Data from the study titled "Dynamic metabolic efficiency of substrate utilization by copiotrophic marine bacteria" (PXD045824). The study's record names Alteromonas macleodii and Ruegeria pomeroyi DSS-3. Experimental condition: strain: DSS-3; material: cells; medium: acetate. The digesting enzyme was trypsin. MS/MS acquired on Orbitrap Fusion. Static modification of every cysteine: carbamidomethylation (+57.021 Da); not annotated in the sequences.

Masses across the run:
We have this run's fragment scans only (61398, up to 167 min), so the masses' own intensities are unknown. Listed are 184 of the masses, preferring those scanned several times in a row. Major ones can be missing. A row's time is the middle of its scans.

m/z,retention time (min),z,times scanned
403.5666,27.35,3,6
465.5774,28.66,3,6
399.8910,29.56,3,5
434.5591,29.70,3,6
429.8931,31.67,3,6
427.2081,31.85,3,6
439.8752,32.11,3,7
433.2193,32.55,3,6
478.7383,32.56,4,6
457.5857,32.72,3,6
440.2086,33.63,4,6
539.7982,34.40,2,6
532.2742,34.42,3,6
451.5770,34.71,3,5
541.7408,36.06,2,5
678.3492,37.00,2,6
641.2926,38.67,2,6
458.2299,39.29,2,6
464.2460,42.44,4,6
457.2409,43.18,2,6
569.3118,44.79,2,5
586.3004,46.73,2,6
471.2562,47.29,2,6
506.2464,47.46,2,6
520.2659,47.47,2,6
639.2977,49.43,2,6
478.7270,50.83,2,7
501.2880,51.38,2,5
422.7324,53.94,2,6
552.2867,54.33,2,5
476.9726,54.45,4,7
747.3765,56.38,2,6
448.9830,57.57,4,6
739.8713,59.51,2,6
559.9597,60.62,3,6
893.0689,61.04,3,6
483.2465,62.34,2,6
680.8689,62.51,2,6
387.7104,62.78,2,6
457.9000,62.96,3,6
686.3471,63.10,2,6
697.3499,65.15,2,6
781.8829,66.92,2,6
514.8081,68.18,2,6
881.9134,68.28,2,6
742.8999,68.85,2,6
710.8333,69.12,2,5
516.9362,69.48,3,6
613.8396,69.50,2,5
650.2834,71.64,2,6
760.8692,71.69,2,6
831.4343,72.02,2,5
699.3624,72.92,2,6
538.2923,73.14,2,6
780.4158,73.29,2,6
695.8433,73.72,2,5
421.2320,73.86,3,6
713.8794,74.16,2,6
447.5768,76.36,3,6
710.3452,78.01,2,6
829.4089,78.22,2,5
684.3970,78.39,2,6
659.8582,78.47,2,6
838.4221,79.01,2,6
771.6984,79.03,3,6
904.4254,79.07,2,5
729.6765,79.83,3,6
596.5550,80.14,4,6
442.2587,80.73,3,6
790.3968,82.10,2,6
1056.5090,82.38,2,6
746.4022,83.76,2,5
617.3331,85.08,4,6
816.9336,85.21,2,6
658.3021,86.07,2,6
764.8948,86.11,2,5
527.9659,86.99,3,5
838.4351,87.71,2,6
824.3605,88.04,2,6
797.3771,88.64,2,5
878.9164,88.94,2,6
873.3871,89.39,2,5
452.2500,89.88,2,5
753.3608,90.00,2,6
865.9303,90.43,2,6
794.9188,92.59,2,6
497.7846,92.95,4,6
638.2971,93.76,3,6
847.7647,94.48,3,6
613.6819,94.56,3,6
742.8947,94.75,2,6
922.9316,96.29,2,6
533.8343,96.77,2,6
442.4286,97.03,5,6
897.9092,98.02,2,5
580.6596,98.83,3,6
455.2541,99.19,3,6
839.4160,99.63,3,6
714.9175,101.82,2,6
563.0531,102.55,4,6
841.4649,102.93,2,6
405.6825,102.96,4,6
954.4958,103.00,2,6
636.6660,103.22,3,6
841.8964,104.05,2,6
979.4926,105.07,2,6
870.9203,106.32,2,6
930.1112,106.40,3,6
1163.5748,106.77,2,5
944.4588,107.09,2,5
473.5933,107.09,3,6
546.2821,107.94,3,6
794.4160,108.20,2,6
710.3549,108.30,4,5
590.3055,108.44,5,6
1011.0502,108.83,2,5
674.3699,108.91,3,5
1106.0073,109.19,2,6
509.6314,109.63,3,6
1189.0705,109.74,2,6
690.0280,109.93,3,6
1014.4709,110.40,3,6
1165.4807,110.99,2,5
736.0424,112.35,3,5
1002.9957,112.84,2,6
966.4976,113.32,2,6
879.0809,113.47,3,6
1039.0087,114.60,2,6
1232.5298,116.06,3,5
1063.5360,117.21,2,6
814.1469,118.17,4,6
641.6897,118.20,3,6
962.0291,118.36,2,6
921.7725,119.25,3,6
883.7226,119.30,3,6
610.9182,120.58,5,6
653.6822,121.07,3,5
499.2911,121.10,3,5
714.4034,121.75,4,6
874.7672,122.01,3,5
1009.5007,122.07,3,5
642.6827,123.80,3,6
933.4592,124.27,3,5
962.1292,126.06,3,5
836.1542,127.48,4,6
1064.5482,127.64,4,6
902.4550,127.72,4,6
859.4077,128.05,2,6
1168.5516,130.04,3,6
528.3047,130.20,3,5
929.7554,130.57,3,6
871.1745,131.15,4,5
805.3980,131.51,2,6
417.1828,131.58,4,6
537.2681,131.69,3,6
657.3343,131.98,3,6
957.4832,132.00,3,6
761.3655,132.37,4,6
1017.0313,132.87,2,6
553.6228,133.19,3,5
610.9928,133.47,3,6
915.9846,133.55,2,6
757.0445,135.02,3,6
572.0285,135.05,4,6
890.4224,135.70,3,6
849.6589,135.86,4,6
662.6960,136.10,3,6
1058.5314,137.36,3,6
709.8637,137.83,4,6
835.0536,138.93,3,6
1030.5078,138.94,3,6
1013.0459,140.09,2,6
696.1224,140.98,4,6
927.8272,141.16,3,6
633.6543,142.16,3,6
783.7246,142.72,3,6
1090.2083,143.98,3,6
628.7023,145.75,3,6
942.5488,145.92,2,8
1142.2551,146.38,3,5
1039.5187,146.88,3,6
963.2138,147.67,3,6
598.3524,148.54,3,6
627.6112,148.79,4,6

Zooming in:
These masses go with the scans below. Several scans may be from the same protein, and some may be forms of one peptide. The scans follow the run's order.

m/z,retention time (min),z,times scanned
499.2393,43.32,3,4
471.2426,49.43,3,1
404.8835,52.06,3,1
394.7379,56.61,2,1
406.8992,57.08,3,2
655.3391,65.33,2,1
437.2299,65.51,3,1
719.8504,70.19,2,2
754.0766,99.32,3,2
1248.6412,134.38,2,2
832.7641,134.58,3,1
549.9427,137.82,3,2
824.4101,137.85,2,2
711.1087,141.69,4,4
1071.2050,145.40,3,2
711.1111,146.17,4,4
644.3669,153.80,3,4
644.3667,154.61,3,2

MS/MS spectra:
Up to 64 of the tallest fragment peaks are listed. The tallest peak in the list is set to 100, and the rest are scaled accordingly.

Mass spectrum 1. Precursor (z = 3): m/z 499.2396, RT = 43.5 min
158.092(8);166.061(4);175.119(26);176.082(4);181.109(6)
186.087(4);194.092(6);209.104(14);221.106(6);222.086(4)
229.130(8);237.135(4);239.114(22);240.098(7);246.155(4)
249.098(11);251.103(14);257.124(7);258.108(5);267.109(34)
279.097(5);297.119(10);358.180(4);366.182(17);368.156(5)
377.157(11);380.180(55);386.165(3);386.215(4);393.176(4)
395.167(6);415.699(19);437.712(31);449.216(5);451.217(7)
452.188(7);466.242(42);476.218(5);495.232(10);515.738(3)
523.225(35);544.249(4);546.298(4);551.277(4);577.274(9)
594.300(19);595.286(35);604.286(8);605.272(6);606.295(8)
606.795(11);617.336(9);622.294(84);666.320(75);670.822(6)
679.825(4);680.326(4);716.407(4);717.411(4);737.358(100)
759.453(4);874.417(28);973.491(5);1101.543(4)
Annotated peaks: 175.12 y1 +R, 246.16 y2 +A, 466.24 y4 +GY, 595.29 y5 +E, 666.32 y6 +A, 737.36 y7 +A, 874.42 y8 +H, 437.71 y8++, 973.49 y9 +V, 1101.54 y11 +GA, 551.28 y11++, 679.83 y13++ +EQ, 267.11 b2 +HE, 395.17 b3 +Q, 452.19 b4 +G, 523.23 b5 +A, 622.29 b6 +V, 380.18 b7++ +H, 415.70 b8++ +A, 451.22 b9++ +A, 515.74 b10++ +E, 544.25 b11++ +G, 158.09 y1-NH3, 229.13 y2-NH3, 449.22 y4-NH3, 577.27 y5-H2O, 606.30 y12-H2O++, 606.80 y12-NH3++, 670.82 y13-H2O++, 249.10 b2-H2O, 377.16 b3-H2O, 604.29 b6-H2O, 605.27 b6-NH3, 239.11 a2, 495.23 a5, 594.30 a6, 181.11 int(HA-CO), 186.09 int(QG), 209.10 int(HA), 237.14 int(VH), 240.10 int(EQ-H2O), 257.12 int(QGA), 258.11 int(EQ), 386.17 int(EQGA), 680.33 y13++ isotope
Candidates, best first:
1) HEQGAVHAAEGYAR	very high

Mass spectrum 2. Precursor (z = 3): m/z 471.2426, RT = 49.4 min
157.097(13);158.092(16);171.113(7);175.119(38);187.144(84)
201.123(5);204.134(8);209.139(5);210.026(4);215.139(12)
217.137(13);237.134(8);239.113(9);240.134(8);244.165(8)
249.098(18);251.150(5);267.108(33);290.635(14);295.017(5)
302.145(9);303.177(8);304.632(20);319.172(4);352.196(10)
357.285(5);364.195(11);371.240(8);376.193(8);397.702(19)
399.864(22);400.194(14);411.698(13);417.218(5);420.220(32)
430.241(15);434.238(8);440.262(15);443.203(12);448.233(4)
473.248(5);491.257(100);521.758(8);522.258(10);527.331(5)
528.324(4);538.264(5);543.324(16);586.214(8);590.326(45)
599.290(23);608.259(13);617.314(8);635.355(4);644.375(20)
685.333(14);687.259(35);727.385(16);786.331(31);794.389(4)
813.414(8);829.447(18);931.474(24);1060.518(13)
Annotated peaks: 175.12 y1 +R, 319.17 y3 +SG, 420.22 y4 +T, 491.26 y5 +A, 590.33 y6 +V, 727.39 y7 +H, 364.20 y7++, 931.47 y9 +GF, 1060.52 y10 +E, 599.29 y11++ +H, 399.86 y11+++, 215.14 b2 +TI, 352.20 b3 +H, 538.26 b5 +EG, 685.33 b6 +F, 411.70 b7++ +H, 158.09 y1-NH3, 302.15 y3-NH3, 473.25 y5-H2O, 521.76 y10-H2O++, 187.14 a2, 171.11 int(VA), 209.14 int(HV-CO), 237.13 int(HV), 239.11 int(HE-CO), 249.10 int(HE-H2O), 251.15 int(IH), 267.11 int(HE), 522.26 y10-H2O++ isotope
Candidates, best first:
1) TIHEGFHVATSGR	very high

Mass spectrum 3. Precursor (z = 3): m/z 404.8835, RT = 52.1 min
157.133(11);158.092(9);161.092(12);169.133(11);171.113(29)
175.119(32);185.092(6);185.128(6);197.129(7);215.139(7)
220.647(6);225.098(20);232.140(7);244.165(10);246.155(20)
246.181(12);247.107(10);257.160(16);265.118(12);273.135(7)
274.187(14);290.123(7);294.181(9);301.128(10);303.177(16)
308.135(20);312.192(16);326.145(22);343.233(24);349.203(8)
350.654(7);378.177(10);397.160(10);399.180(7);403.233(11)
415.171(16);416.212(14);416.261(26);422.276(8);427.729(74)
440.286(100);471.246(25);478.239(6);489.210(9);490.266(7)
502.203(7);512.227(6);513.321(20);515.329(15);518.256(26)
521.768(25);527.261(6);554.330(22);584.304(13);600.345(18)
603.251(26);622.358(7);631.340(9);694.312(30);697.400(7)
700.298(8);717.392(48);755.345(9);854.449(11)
Annotated peaks: 246.18 y2 +VK, 343.23 y3 +P, 440.29 y4 +P, 220.65 y4++, 554.33 y5 +N, 717.39 y6 +Y, 854.45 y7 +H, 427.73 y7++, 471.25 y8++ +S, 521.77 y9++ +T, 171.11 b2 +GL, 422.28 y4-H2O, 478.24 b5-H2O, 755.35 b7-H2O, 378.18 b7-H2O++, 244.17 a3, 294.18 int(PPV), 308.14 int(TSH-H2O), 326.15 int(TSH), 415.17 int(HYN), 489.21 int(TSHY), 502.20 int(SHYN), 512.23 int(HYNP)
Candidates, best first:
1) GLTSHYNPPVK	very high

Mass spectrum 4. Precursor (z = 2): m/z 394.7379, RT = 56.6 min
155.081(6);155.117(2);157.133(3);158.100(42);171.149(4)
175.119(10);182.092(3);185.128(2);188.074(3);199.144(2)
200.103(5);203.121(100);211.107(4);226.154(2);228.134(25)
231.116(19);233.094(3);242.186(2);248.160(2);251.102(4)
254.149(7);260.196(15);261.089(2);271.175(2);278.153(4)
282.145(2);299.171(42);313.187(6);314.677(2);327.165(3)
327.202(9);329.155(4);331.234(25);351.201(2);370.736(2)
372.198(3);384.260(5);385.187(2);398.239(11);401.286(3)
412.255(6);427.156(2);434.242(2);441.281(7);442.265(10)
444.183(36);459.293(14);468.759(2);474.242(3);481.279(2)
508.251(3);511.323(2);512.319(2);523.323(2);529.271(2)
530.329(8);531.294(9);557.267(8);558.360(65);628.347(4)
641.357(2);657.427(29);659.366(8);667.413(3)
Annotated peaks: 260.20 y2 +LK, 331.23 y3 +A, 459.29 y4 +Q, 558.36 y5 +V, 657.43 y6 +V, 231.12 b2 +MV, 242.19 y2-H2O, 441.28 y4-H2O, 442.27 y4-NH3, 203.12 a2, 157.13 int(AL-CO), 171.15 int(VV-CO), 185.13 int(AL), 199.14 int(VV), 200.10 int(QA), 228.13 int(VQ), 299.17 int(VQA), 313.19 int(QAL), 327.20 int(VVQ), 398.24 int(VVQA), 412.26 int(VQAL)
Candidates, best first:
1) MVVQALK	very high

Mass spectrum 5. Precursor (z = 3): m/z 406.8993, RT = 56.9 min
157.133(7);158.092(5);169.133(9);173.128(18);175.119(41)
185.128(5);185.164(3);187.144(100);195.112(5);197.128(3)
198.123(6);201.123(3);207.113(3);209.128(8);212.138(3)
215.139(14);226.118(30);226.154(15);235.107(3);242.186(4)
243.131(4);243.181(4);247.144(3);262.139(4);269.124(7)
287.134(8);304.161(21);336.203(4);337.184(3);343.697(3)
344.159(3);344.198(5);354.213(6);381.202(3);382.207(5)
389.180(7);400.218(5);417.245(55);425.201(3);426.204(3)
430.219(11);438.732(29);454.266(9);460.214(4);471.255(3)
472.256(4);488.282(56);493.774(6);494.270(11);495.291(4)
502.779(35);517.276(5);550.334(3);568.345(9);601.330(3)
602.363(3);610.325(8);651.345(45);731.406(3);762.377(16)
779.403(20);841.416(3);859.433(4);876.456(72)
Annotated peaks: 175.12 y1 +R, 304.16 y2 +E, 417.25 y3 +L, 209.13 y3++, 488.28 y4 +A, 651.35 y5 +Y, 779.40 y6 +Q, 876.46 y7 +P, 438.73 y7++, 502.78 y8++ +K, 215.14 b2 +TI, 568.35 b5 +KPQ, 731.41 b6 +Y, 158.09 y1-NH3, 287.13 y2-NH3, 400.22 y3-NH3, 471.26 y4-NH3, 762.38 y6-NH3, 381.20 y6-H2O++, 859.43 y7-NH3, 430.22 y7-NH3++, 493.77 y8-H2O++, 494.27 y8-NH3++, 197.13 b2-H2O, 550.33 b5-H2O, 187.14 a2, 157.13 int(AL-CO), 185.13 int(AL), 198.12 int(PQ-CO), 207.11 int(YA-CO), 226.12 int(PQ), 226.15 int(KP), 235.11 int(YA), 242.19 int(IK), 354.21 int(KPQ), 389.18 int(PQY), 517.28 int(KPQY)
Candidates, best first:
1) TIKPQYALER	very high

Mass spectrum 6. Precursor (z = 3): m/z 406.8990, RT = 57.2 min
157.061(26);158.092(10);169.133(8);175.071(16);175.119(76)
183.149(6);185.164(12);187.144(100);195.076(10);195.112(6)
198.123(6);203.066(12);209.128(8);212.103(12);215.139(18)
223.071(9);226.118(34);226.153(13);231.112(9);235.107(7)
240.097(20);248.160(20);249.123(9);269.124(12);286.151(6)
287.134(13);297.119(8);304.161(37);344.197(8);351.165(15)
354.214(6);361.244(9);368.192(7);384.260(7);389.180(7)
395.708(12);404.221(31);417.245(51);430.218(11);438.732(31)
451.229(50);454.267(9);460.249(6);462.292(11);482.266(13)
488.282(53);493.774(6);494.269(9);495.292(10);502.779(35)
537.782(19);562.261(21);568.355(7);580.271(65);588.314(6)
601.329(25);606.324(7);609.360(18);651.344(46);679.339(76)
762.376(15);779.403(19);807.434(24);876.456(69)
The same precursor as scan 5 and at about the same time. The peaks in common include scan 5's y3, y3++, y4, y5, y6, y7, y7++ and y8++.
Annotated peaks: 175.12 y1 +R, 304.16 y2 +E, 417.25 y3 +L, 209.13 y3++, 488.28 y4 +A, 651.34 y5 +Y, 779.40 y6 +Q, 876.46 y7 +P, 438.73 y7++, 502.78 y8++ +K, 215.14 b2 +TI, 158.09 y1-NH3, 286.15 y2-H2O, 287.13 y2-NH3, 762.38 y6-NH3, 430.22 y7-NH3++, 493.77 y8-H2O++, 494.27 y8-NH3++, 187.14 a2, 198.12 int(PQ-CO), 226.12 int(PQ), 226.15 int(KP), 235.11 int(YA), 354.21 int(KPQ), 389.18 int(PQY)
Candidates, best first:
1) TIKPQYALER	very high
Likely co-fragmented peptide: EQGVKVEFER (3+), giving 451.23 y3, 580.27 y4, 679.34 y5, 807.43 y6

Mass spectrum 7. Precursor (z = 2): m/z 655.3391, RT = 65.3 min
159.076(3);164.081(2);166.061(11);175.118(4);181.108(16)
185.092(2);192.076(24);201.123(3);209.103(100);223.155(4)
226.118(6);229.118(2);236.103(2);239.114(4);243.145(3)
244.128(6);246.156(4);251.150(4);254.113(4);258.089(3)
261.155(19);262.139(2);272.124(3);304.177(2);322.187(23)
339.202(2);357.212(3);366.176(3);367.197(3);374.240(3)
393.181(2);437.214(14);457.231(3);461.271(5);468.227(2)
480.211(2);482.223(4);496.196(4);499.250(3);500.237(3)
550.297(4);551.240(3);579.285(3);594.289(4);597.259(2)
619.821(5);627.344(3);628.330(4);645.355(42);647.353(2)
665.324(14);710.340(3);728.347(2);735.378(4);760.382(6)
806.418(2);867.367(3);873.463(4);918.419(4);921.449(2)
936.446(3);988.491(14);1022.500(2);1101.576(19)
Annotated peaks: 261.16 y2 +NK, 374.24 y3 +I, 461.27 y4 +S, 645.36 y6 +PS, 760.38 y7 +D, 873.46 y8 +I, 988.49 y9 +D, 1101.58 y10 +I, 619.82 y11++ +H, 209.10 b2 +AH, 322.19 b3 +I, 437.21 b4 +D, 550.30 b5 +I, 665.32 b6 +D, 936.45 b9 +PSS, 243.15 y2-H2O, 244.13 y2-NH3, 357.21 y3-NH3, 627.34 y6-H2O, 628.33 y6-NH3, 304.18 b3-H2O, 181.11 a2, 185.09 int(PS), 201.12 int(SI), 223.16 int(HI-CO), 229.12 int(ID), 251.15 int(HI), 254.11 int(PSS-H2O), 272.12 int(PSS), 366.18 int(HID), 457.23 int(IDID), 499.25 int(PSSIN)
Candidates, best first:
1) AHIDIDPSSINK	very high

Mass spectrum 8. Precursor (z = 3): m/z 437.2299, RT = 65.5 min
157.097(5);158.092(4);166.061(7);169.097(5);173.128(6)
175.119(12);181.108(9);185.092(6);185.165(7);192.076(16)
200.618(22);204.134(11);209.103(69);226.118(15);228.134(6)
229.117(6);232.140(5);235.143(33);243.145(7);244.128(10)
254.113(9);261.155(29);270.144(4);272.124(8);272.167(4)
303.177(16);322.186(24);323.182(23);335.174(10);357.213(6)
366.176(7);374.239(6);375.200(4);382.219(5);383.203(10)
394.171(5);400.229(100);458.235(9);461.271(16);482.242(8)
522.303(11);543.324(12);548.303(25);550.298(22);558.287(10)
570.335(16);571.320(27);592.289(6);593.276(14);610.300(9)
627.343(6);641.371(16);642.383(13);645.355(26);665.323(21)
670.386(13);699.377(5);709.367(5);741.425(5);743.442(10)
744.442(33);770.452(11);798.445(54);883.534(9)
Same neutral mass as scan 7, at another charge and at about the same time. Recurring here: that scan's b2, b3, b5, b6, y2, y3, y4 and y6.
Annotated peaks: 261.16 y2 +NK, 374.24 y3 +I, 461.27 y4 +S, 548.30 y5 +S, 645.36 y6 +P, 323.18 y6++, 209.10 b2 +AH, 322.19 b3 +I, 550.30 b5 +DI, 665.32 b6 +D, 243.15 y2-H2O, 244.13 y2-NH3, 357.21 y3-NH3, 627.34 y6-H2O, 181.11 a2, 522.30 a5, 254.11 int(PSS-H2O), 272.12 int(PSS), 366.18 int(HID)
Candidates, best first:
1) AHIDIDPSSINK	very high
Likely co-fragmented peptide: VRDSIVAGIPAGR (3+), giving 175.12 y1, 232.14 y2, 303.18 y3, 400.23 y4, 458.24 b4, 570.34 y6, 571.32 b5, 641.37 y7, 670.39 b6, 741.43 b7, 798.45 b8

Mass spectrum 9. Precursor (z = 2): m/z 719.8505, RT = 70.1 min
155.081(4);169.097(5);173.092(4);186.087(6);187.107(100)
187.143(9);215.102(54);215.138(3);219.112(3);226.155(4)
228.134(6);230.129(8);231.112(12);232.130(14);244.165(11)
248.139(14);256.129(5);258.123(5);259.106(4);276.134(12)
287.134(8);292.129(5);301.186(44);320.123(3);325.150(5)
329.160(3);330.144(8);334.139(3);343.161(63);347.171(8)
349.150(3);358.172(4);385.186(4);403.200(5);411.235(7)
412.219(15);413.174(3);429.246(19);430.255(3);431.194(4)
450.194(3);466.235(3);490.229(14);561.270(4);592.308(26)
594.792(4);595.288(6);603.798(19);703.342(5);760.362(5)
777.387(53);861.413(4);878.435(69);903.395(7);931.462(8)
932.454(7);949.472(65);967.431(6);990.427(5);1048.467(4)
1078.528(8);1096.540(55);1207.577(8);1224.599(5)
Annotated peaks: 244.17 y2 +PK, 301.19 y3 +G, 429.25 y4 +Q, 592.31 y5 +Y, 777.39 y7 +GQ, 878.44 y8 +T, 949.47 y9 +A, 1096.54 y10 +F, 1224.60 y11 +Q, 215.10 b2 +DV, 343.16 b3 +Q, 490.23 b4 +F, 561.27 b5 +A, 226.16 y2-H2O, 411.24 y4-H2O, 412.22 y4-NH3, 703.34 y6-NH3, 760.36 y7-NH3, 861.41 y8-NH3, 931.46 y9-H2O, 932.45 y9-NH3, 466.24 y9-H2O++, 1078.53 y10-H2O, 1207.58 y11-NH3, 603.80 y11-H2O++, 325.15 b3-H2O, 187.11 a2, 155.08 int(GP), 173.09 int(AT), 186.09 int(GQ), 219.11 int(FA), 228.13 int(VQ), 248.14 int(QF-CO), 276.13 int(QF), 287.13 int(TGQ), 292.13 int(QY), 347.17 int(QFA), 349.15 int(GQY), 358.17 int(ATGQ), 450.19 int(TGQY)
Candidates, best first:
1) DVQFATGQYQGPK	very high

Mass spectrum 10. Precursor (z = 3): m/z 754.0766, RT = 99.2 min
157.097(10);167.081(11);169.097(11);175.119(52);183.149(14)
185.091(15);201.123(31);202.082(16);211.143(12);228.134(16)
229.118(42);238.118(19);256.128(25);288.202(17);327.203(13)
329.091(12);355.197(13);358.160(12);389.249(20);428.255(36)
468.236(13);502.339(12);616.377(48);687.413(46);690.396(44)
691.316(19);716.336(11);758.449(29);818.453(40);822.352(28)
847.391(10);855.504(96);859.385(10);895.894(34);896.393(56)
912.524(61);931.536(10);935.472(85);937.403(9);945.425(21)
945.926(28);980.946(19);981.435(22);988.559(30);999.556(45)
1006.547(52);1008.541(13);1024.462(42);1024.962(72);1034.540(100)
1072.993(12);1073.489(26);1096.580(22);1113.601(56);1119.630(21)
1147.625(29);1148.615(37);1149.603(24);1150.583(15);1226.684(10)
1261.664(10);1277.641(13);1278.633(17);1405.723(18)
Annotated peaks: 175.12 y1 +R, 288.20 y2 +L, 616.38 y5 +SQL, 687.41 y6 +A, 758.45 y7 +A, 855.50 y8 +P, 428.26 y8++, 912.52 y9 +G, 999.56 y10 +S, 1113.60 y11 +N, 1226.68 y12 +I, 935.47 b9, 468.24 b9++, 1034.54 b10 +V, 1147.63 b11 +I, 1261.66 b12 +N, 1405.72 b14 +SG, 1096.58 y11-NH3, 1006.55 a10, 1119.63 a11, 157.10 int(GV), 169.10 int(PA), 202.08 int(NS), 228.13 int(IN), 327.20 int(VIN)
Candidates, best first:
1) RPVFYTGGGVINSGPAASQLLR	very high

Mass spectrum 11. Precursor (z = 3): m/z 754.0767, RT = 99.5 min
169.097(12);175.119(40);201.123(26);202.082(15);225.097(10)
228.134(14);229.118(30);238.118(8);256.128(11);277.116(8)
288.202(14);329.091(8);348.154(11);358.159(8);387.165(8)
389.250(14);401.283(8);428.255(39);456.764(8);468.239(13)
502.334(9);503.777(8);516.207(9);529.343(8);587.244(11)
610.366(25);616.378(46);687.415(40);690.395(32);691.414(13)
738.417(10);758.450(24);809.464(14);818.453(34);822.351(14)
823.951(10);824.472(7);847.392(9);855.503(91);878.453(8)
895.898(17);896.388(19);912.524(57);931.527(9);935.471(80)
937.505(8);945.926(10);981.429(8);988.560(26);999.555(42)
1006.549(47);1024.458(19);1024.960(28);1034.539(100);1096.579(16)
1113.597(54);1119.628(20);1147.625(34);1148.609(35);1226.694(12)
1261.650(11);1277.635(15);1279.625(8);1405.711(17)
Same precursor as scan 10 and at about the same time. The peaks in common include scan 10's y5, y6, y7, y8, y8++, y9, y10 and y11.
Annotated peaks: 175.12 y1 +R, 288.20 y2 +L, 401.28 y3 +L, 529.34 y4 +Q, 616.38 y5 +S, 687.42 y6 +A, 758.45 y7 +A, 855.50 y8 +P, 428.26 y8++, 912.52 y9 +G, 456.76 y9++, 999.56 y10 +S, 1113.60 y11 +N, 878.45 b8, 935.47 b9 +G, 468.24 b9++, 1034.54 b10 +V, 1147.63 b11 +I, 1405.71 b14 +NSG, 1096.58 y11-NH3, 1006.55 a10, 1119.63 a11, 169.10 int(PA), 202.08 int(NS), 228.13 int(IN)
Candidates, best first:
1) RPVFYTGGGVINSGPAASQLLR	very high

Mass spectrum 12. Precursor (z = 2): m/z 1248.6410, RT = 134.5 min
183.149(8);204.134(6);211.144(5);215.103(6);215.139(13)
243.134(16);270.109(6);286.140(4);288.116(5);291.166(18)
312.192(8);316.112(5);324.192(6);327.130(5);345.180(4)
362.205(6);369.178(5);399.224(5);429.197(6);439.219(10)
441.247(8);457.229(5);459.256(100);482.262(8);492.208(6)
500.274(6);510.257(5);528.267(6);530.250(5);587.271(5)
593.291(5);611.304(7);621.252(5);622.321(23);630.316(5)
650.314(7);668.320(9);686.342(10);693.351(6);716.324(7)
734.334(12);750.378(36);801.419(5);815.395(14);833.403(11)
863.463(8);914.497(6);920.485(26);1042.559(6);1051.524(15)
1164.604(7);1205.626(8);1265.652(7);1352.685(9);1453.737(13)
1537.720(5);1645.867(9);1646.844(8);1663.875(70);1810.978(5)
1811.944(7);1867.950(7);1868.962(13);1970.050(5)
Annotated peaks: 204.13 y2 +GK, 291.17 y3 +S, 362.21 y4 +A, 459.26 y5 +P, 622.32 y6 +Y, 693.35 y7 +A, 750.38 y8 +G, 863.46 y9 +L, 920.49 y10 +G, 1051.52 y11 +M, 1164.60 y12 +L, 1265.65 y13 +T, 1352.69 y14 +S, 1453.74 y15 +T, 1663.88 y17 +PI, 1867.95 y19 +GF, 243.13 b2 +EL, 457.23 b4 +VD, 528.27 b5 +A, 686.34 b7 +TG, 833.40 b8 +F, 345.18 y4-NH3, 441.25 y5-H2O, 1645.87 y17-H2O, 1646.84 y17-NH3, 324.19 b3-H2O, 439.22 b4-H2O, 510.26 b5-H2O, 611.30 b6-H2O, 668.32 b7-H2O, 815.40 b8-H2O, 215.14 a2, 500.27 a5, 183.15 int(PI-CO), 211.14 int(PI), 215.10 int(VD), 286.14 int(VDA), 312.19 int(PIT), 399.22 int(LVDA), 1868.96 y19 isotope
Candidates, best first:
1) ELVDATGFPITSTLMGLGAYPASGK	very high

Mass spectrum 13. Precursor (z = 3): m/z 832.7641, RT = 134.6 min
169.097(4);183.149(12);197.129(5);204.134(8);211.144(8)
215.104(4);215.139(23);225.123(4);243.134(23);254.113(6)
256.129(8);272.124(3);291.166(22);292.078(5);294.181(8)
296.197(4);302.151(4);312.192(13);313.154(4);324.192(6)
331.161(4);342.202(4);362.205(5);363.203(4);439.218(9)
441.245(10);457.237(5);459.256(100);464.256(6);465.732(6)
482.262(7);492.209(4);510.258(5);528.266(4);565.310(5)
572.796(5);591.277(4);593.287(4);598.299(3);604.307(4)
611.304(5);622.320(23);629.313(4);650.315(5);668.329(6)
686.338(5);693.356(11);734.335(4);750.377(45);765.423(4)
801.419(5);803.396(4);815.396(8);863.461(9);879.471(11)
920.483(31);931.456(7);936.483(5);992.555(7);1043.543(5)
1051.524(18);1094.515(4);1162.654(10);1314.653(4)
Same neutral mass as scan 12, in a different charge state and at about the same time. Shared peaks include that scan's y4, y5, y6, y7, y8, y9, y10 and y11.
Annotated peaks: 204.13 y2 +GK, 291.17 y3 +S, 362.21 y4 +A, 459.26 y5 +P, 622.32 y6 +Y, 693.36 y7 +A, 750.38 y8 +G, 863.46 y9 +L, 920.48 y10 +G, 1051.52 y11 +M, 243.13 b2 +EL, 342.20 b3 +V, 528.27 b5 +DA, 629.31 b6 +T, 686.34 b7 +G, 1043.54 b10 +FPI, 441.25 y5-H2O, 604.31 y6-H2O, 225.12 b2-H2O, 324.19 b3-H2O, 439.22 b4-H2O, 510.26 b5-H2O, 611.30 b6-H2O, 668.33 b7-H2O, 815.40 b8-H2O, 1314.65 b13-H2O, 215.14 a2, 169.10 int(PA), 183.15 int(PI-CO), 211.14 int(PI), 215.10 int(VD), 256.13 int(PAS), 294.18 int(PIT-H2O), 302.15 int(GFP), 312.19 int(PIT)
Candidates, best first:
1) ELVDATGFPITSTLMGLGAYPASGK	very high

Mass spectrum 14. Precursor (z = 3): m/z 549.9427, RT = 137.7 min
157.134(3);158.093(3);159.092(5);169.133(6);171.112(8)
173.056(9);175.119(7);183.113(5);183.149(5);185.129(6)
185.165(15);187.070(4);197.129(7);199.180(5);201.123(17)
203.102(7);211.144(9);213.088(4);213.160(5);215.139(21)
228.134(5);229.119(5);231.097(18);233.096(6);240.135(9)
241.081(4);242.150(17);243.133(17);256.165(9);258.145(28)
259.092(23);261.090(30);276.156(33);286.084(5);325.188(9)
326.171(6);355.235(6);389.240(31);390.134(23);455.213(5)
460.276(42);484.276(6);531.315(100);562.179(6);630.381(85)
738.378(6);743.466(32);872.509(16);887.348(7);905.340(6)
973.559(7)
Annotated peaks: 276.16 y2 +EK, 389.24 y3 +I, 460.28 y4 +A, 531.32 y5 +A, 630.38 y6 +V, 743.47 y7 +L, 872.51 y8 +E, 973.56 y9 +T, 738.38 y13++, 173.06 b2 +GD, 562.18 b5 +MEE, 258.15 y2-H2O, 286.08 b3-H2O, 887.35 b8-H2O, 157.13 int(AI-CO), 171.11 int(VA), 185.13 int(AI), 185.17 int(LV-CO), 197.13 int(IT-H2O), 203.10 int(TE-CO), 213.09 int(TE-H2O), 213.16 int(LV), 215.14 int(IT), 231.10 int(TE), 233.10 int(ME-CO), 241.08 int(EE-H2O), 242.15 int(VAA), 243.13 int(EI), 256.17 int(AAI), 259.09 int(EE), 261.09 int(ME), 355.24 int(LVAA), 390.13 int(MEE)
Candidates, best first:
1) GDMEEITELVAAIEK	very high

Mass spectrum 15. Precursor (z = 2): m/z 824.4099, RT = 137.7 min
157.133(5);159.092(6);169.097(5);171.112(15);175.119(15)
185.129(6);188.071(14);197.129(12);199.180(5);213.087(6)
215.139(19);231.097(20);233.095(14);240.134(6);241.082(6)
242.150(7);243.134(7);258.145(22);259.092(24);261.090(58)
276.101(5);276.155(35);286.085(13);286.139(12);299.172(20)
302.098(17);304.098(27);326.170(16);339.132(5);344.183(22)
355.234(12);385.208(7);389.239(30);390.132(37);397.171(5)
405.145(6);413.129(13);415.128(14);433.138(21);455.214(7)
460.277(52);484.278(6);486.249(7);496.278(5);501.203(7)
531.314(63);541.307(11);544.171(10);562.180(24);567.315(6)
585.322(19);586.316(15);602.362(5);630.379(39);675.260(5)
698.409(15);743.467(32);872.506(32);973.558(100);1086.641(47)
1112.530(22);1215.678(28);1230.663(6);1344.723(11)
Same neutral mass as scan 14, at another charge and at about the same time. The peaks in common include that scan's y2, y3, y4, y5, y6, y7, y8 and y9.
Annotated peaks: 276.16 y2 +EK, 389.24 y3 +I, 460.28 y4 +A, 531.31 y5 +A, 630.38 y6 +V, 743.47 y7 +L, 872.51 y8 +E, 973.56 y9 +T, 1086.64 y10 +I, 1215.68 y11 +E, 1344.72 y12 +E, 304.10 b3 +GDM, 433.14 b4 +E, 562.18 b5 +E, 675.26 b6 +I, 258.15 y2-H2O, 286.09 b3-H2O, 415.13 b4-H2O, 544.17 b5-H2O, 276.10 a3, 405.15 a4, 157.13 int(AI-CO), 171.11 int(VA), 185.13 int(AI), 197.13 int(IT-H2O), 213.09 int(TE-H2O), 215.14 int(IT), 231.10 int(TE), 233.10 int(ME-CO), 241.08 int(EE-H2O), 242.15 int(VAA), 243.13 int(EI), 259.09 int(EE), 261.09 int(ME), 326.17 int(EIT-H2O), 344.18 int(EIT), 355.23 int(LVAA), 385.21 int(AAIE), 390.13 int(MEE)
Candidates, best first:
1) GDMEEITELVAAIEK	very high

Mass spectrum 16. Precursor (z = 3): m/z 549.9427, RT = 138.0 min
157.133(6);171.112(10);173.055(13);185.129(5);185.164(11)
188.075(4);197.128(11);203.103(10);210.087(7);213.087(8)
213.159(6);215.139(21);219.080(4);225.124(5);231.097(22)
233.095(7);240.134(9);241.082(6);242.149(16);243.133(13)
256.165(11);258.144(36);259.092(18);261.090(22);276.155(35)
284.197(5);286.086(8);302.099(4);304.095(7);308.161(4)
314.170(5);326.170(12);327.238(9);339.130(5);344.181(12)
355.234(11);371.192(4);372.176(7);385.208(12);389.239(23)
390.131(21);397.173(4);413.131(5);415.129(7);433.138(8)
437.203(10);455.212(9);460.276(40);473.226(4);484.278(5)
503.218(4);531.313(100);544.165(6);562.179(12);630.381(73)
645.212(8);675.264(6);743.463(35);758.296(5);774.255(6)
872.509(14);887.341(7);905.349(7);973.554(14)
Same precursor as scan 14 and at about the same time. The peaks in common include scan 14's y2, y3, y4, y5, y6, y7, y8 and y9.
Annotated peaks: 276.16 y2 +EK, 389.24 y3 +I, 460.28 y4 +A, 531.31 y5 +A, 630.38 y6 +V, 743.46 y7 +L, 872.51 y8 +E, 973.55 y9 +T, 173.06 b2 +GD, 304.10 b3 +M, 433.14 b4 +E, 562.18 b5 +E, 675.26 b6 +I, 905.35 b8 +TE, 258.14 y2-H2O, 286.09 b3-H2O, 415.13 b4-H2O, 544.17 b5-H2O, 758.30 b7-H2O, 887.34 b8-H2O, 157.13 int(AI-CO), 171.11 int(VA), 185.13 int(AI), 185.16 int(LV-CO), 197.13 int(IT-H2O), 203.10 int(TE-CO), 213.09 int(TE-H2O), 213.16 int(LV), 215.14 int(IT), 225.12 int(EI-H2O), 231.10 int(TE), 233.10 int(ME-CO), 241.08 int(EE-H2O), 242.15 int(VAA), 243.13 int(EI), 256.17 int(AAI), 259.09 int(EE), 261.09 int(ME), 284.20 int(LVA), 314.17 int(AIE), 326.17 int(EIT-H2O), 344.18 int(EIT), 355.23 int(LVAA), 372.18 int(EEI), 385.21 int(AAIE), 390.13 int(MEE), 473.23 int(EEIT), 503.22 int(MEEI)
Candidates, best first:
1) GDMEEITELVAAIEK	very high

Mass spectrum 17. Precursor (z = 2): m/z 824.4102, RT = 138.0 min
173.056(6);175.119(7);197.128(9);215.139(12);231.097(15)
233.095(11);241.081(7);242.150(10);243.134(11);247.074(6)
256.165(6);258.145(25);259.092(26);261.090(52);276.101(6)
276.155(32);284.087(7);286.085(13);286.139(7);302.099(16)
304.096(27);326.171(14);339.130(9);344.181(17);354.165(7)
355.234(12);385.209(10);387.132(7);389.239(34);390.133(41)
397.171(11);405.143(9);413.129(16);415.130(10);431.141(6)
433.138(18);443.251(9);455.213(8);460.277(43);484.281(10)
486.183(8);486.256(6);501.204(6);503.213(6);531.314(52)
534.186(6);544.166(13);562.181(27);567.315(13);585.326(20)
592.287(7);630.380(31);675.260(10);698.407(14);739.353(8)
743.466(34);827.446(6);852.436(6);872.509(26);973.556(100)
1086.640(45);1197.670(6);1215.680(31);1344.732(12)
The same neutral mass as scan 14, at another charge and at about the same time. Recurring here: scan 14's y2, y3, y4, y5, y6, y7, y8 and y9.
Annotated peaks: 276.16 y2 +EK, 389.24 y3 +I, 460.28 y4 +A, 531.31 y5 +A, 630.38 y6 +V, 743.47 y7 +L, 872.51 y8 +E, 973.56 y9 +T, 1086.64 y10 +I, 1215.68 y11 +E, 1344.73 y12 +E, 173.06 b2 +GD, 304.10 b3 +M, 433.14 b4 +E, 562.18 b5 +E, 675.26 b6 +I, 258.15 y2-H2O, 443.25 y4-NH3, 1197.67 y11-H2O, 286.09 b3-H2O, 415.13 b4-H2O, 544.17 b5-H2O, 276.10 a3, 405.14 a4, 534.19 a5, 197.13 int(IT-H2O), 215.14 int(IT), 231.10 int(TE), 233.10 int(ME-CO), 241.08 int(EE-H2O), 242.15 int(VAA), 243.13 int(EI), 247.07 int(DM), 256.17 int(AAI), 259.09 int(EE), 261.09 int(ME), 326.17 int(EIT-H2O), 344.18 int(EIT), 355.23 int(LVAA), 385.21 int(AAIE), 390.13 int(MEE), 503.21 int(MEEI)
Candidates, best first:
1) GDMEEITELVAAIEK	very high

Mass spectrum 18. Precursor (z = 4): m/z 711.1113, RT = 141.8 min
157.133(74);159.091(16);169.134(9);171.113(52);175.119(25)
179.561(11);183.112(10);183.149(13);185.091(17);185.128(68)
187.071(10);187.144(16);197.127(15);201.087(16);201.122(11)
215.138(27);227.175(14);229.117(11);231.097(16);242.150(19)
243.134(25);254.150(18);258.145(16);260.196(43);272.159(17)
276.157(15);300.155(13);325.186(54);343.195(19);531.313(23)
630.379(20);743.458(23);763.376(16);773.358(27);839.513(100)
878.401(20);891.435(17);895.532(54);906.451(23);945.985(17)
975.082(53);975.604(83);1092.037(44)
Against scan 14, the neutral mass is about 1193.61 Da heavier. The peaks in common include that scan's y2, y5, y6 and y7.
Annotated peaks: 276.16 y2 +EK, 531.31 y5 +AAI, 630.38 y6 +V, 743.46 y7 +L, 171.11 b2 +GL, 272.16 b3 +T, 773.36 b7, 878.40 b16++, 258.15 y2-H2O, 254.15 b3-H2O
Candidates, best first:
1) GLTSHYNPPVKGDMEEITELVAAIEK	high

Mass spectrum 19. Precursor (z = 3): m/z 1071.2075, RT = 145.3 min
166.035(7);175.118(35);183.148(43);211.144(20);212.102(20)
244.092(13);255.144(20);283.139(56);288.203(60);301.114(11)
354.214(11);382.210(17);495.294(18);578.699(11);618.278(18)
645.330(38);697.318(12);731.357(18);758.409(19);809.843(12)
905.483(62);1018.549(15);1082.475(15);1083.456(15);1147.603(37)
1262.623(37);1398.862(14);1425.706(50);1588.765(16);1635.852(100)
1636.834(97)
Annotated peaks: 175.12 y1 +R, 288.20 y2 +I, 645.33 y5 +QND, 758.41 y6 +L, 905.48 y7 +F, 1018.55 y8 +I, 1147.60 y9 +E, 1262.62 y10 +D, 1425.71 y11 +Y, 1635.85 y13 +PI, 244.09 b2 +DQ, 301.11 b3 +G, 1082.48 b10, 697.32 b7-H2O, 183.15 int(LP-CO), 211.14 int(LP), 212.10 int(PGG), 283.14 int(PGGA), 382.21 int(PGGAV), 495.29 int(PGGAVL), 618.28 int(PIYDE), 731.36 int(PIYDEI)
Candidates, best first:
1) DQGVDTVFGYPGGAVLPIYDEIFLQNDIR	high

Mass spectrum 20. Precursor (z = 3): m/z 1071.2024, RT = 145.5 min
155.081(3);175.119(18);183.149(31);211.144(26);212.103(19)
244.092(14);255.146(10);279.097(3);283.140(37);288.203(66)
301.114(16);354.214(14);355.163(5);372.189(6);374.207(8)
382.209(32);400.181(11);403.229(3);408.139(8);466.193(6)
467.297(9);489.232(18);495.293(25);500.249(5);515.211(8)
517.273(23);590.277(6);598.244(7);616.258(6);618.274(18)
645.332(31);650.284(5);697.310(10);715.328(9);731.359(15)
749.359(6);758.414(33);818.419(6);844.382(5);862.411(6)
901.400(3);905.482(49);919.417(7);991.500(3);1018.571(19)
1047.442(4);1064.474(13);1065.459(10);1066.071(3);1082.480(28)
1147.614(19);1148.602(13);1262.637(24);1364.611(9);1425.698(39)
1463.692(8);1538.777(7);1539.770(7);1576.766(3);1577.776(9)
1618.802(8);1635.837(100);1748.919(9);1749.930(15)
Same precursor as scan 19 and at about the same time. Shared peaks include that scan's y5, y6, y7, y8, y9, y10, y11 and y13.
Annotated peaks: 175.12 y1 +R, 288.20 y2 +I, 403.23 y3 +D, 517.27 y4 +N, 645.33 y5 +Q, 758.41 y6 +L, 905.48 y7 +F, 1018.57 y8 +I, 1147.61 y9 +E, 1262.64 y10 +D, 1425.70 y11 +Y, 1538.78 y12 +I, 1635.84 y13 +P, 818.42 y13++, 1748.92 y14 +L, 244.09 b2 +DQ, 301.11 b3 +G, 400.18 b4 +V, 515.21 b5 +D, 616.26 b6 +T, 715.33 b7 +V, 919.42 b9 +FG, 1082.48 b10 +Y, 1364.61 b14, 1463.69 b15 +V, 1576.77 b16 +L, 500.25 y4-NH3, 1618.80 y13-NH3, 1539.77 y28-H2O++, 598.24 b6-H2O, 697.31 b7-H2O, 844.38 b8-H2O, 901.40 b9-H2O, 1064.47 b10-H2O, 1065.46 b10-NH3, 372.19 a4, 155.08 int(PG), 183.15 int(LP-CO), 211.14 int(LP), 212.10 int(PGG), 279.10 int(YD), 283.14 int(PGGA), 374.21 int(PIY), 382.21 int(PGGAV), 408.14 int(YDE), 489.23 int(PIYD), 495.29 int(PGGAVL), 618.27 int(PIYDE), 731.36 int(PIYDEI), 1749.93 y14 isotope
Candidates, best first:
1) DQGVDTVFGYPGGAVLPIYDEIFLQNDIR	very high

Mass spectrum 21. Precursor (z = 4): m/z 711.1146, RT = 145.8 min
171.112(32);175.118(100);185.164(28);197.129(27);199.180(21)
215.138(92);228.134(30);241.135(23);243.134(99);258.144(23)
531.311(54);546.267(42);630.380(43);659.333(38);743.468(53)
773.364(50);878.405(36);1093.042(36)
Same precursor as scan 18, but 4 min later. The peaks in common include that scan's b2, b7, b16++, y5, y6 and y7.
Annotated peaks: 531.31 y5, 630.38 y6 +V, 743.47 y7 +L, 171.11 b2 +GL, 773.36 b7, 878.41 b16++, 258.14 y2-H2O
Candidates, best first:
1) GLTSHYNPPVKGDMEEITELVAAIEK	low

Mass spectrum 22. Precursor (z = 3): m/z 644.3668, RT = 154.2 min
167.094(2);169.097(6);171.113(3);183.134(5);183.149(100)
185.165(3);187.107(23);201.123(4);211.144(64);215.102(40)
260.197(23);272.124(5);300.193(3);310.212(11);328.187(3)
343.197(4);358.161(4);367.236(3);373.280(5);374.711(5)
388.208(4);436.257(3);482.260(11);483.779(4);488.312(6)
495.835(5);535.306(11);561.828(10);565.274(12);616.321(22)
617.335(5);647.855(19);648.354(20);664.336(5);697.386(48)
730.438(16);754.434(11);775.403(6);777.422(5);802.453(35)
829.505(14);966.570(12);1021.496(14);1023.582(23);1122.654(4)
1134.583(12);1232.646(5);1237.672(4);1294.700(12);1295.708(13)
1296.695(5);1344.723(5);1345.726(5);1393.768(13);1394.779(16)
Annotated peaks: 260.20 y2 +LK, 373.28 y3 +I, 488.31 y4 +D, 730.44 y6 +LE, 829.51 y7 +V, 966.57 y8 +H, 483.78 y8++, 1023.58 y9 +G, 1122.65 y10 +V, 561.83 y10++, 1237.67 y11 +D, 1294.70 y12 +G, 647.86 y12++, 1393.77 y13 +V, 697.39 y13++, 802.45 y15++ +PI, 535.31 y15+++, 215.10 b2 +VD, 328.19 b3 +I, 187.11 a2, 300.19 a3, 183.15 int(IP-CO), 211.14 int(IP), 272.12 int(VGD), 310.21 int(PIV), 358.16 int(LED), 367.24 int(PIVG), 482.26 int(PIVGD), 648.35 y12++ isotope, 1295.71 y12 isotope, 1394.78 y13 isotope
Candidates, best first:
1) VDIPIVGDVGHVLEDILK	very high

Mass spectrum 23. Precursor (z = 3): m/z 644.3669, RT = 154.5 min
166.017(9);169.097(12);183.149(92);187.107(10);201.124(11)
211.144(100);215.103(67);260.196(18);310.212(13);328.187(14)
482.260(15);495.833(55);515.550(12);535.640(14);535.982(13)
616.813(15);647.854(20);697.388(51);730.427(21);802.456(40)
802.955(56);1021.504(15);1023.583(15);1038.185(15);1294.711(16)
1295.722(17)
Same precursor as scan 22 and at about the same time. Shared peaks include scan 22's b2, b3, y2, y9, y12, y12++, y13++ and y15++.
Annotated peaks: 260.20 y2 +LK, 1023.58 y9, 1294.71 y12 +GDV, 647.85 y12++, 697.39 y13++ +V, 802.46 y15++ +PI, 215.10 b2 +VD, 328.19 b3 +I, 187.11 a2, 310.21 int(PIV), 482.26 int(PIVGD), 802.96 y15++ isotope, 1295.72 y12 isotope
Candidates, best first:
1) VDIPIVGDVGHVLEDILK	high

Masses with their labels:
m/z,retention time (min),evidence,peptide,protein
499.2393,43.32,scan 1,HEQGAVHAAEGYAR,ilvB
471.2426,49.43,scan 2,TIHEGFHVATSGR,ilvB
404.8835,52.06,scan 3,GLTSHYNPPVK,ilvB
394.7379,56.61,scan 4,MVVQALK,ilvB
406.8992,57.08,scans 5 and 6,TIKPQYALER,ilvB
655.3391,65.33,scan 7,AHIDIDPSSINK,ilvB
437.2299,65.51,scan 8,AHIDIDPSSINK,ilvB
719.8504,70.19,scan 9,DVQFATGQYQGPK,ilvB
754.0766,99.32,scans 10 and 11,RPVFYTGGGVINSGPAASQLLR,ilvB
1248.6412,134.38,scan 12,ELVDATGFPITSTLMGLGAYPASGK,ilvB
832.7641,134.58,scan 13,ELVDATGFPITSTLMGLGAYPASGK,ilvB
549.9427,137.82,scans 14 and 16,GDMEEITELVAAIEK,ilvB
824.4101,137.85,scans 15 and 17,GDMEEITELVAAIEK,ilvB
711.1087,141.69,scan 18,GLTSHYNPPVKGDMEEITELVAAIEK,ilvB
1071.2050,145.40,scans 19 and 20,DQGVDTVFGYPGGAVLPIYDEIFLQNDIR,ilvB
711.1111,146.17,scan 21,GLTSHYNPPVKGDMEEITELVAAIEK (uncertain),"ilvB, if the peptide is right"
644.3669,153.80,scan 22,VDIPIVGDVGHVLEDILK,ilvB
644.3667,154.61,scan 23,VDIPIVGDVGHVLEDILK,ilvB

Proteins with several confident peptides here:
- Scans 1, 2, 3, 4, 5, 6, 7, 8, 9, 10, 11, 12, 13, 14, 15, 16, 17, 18, 19, 20, 22 and 23: 13 peptides of Acetolactate synthase (ilvB, Q3V7J4). These scans cover residues 10-45, 51-64, 142-154, 165-203, 206-252, 301-312, 316-333 and 371-380 of its 583 residues. Scan 21 may belong here too.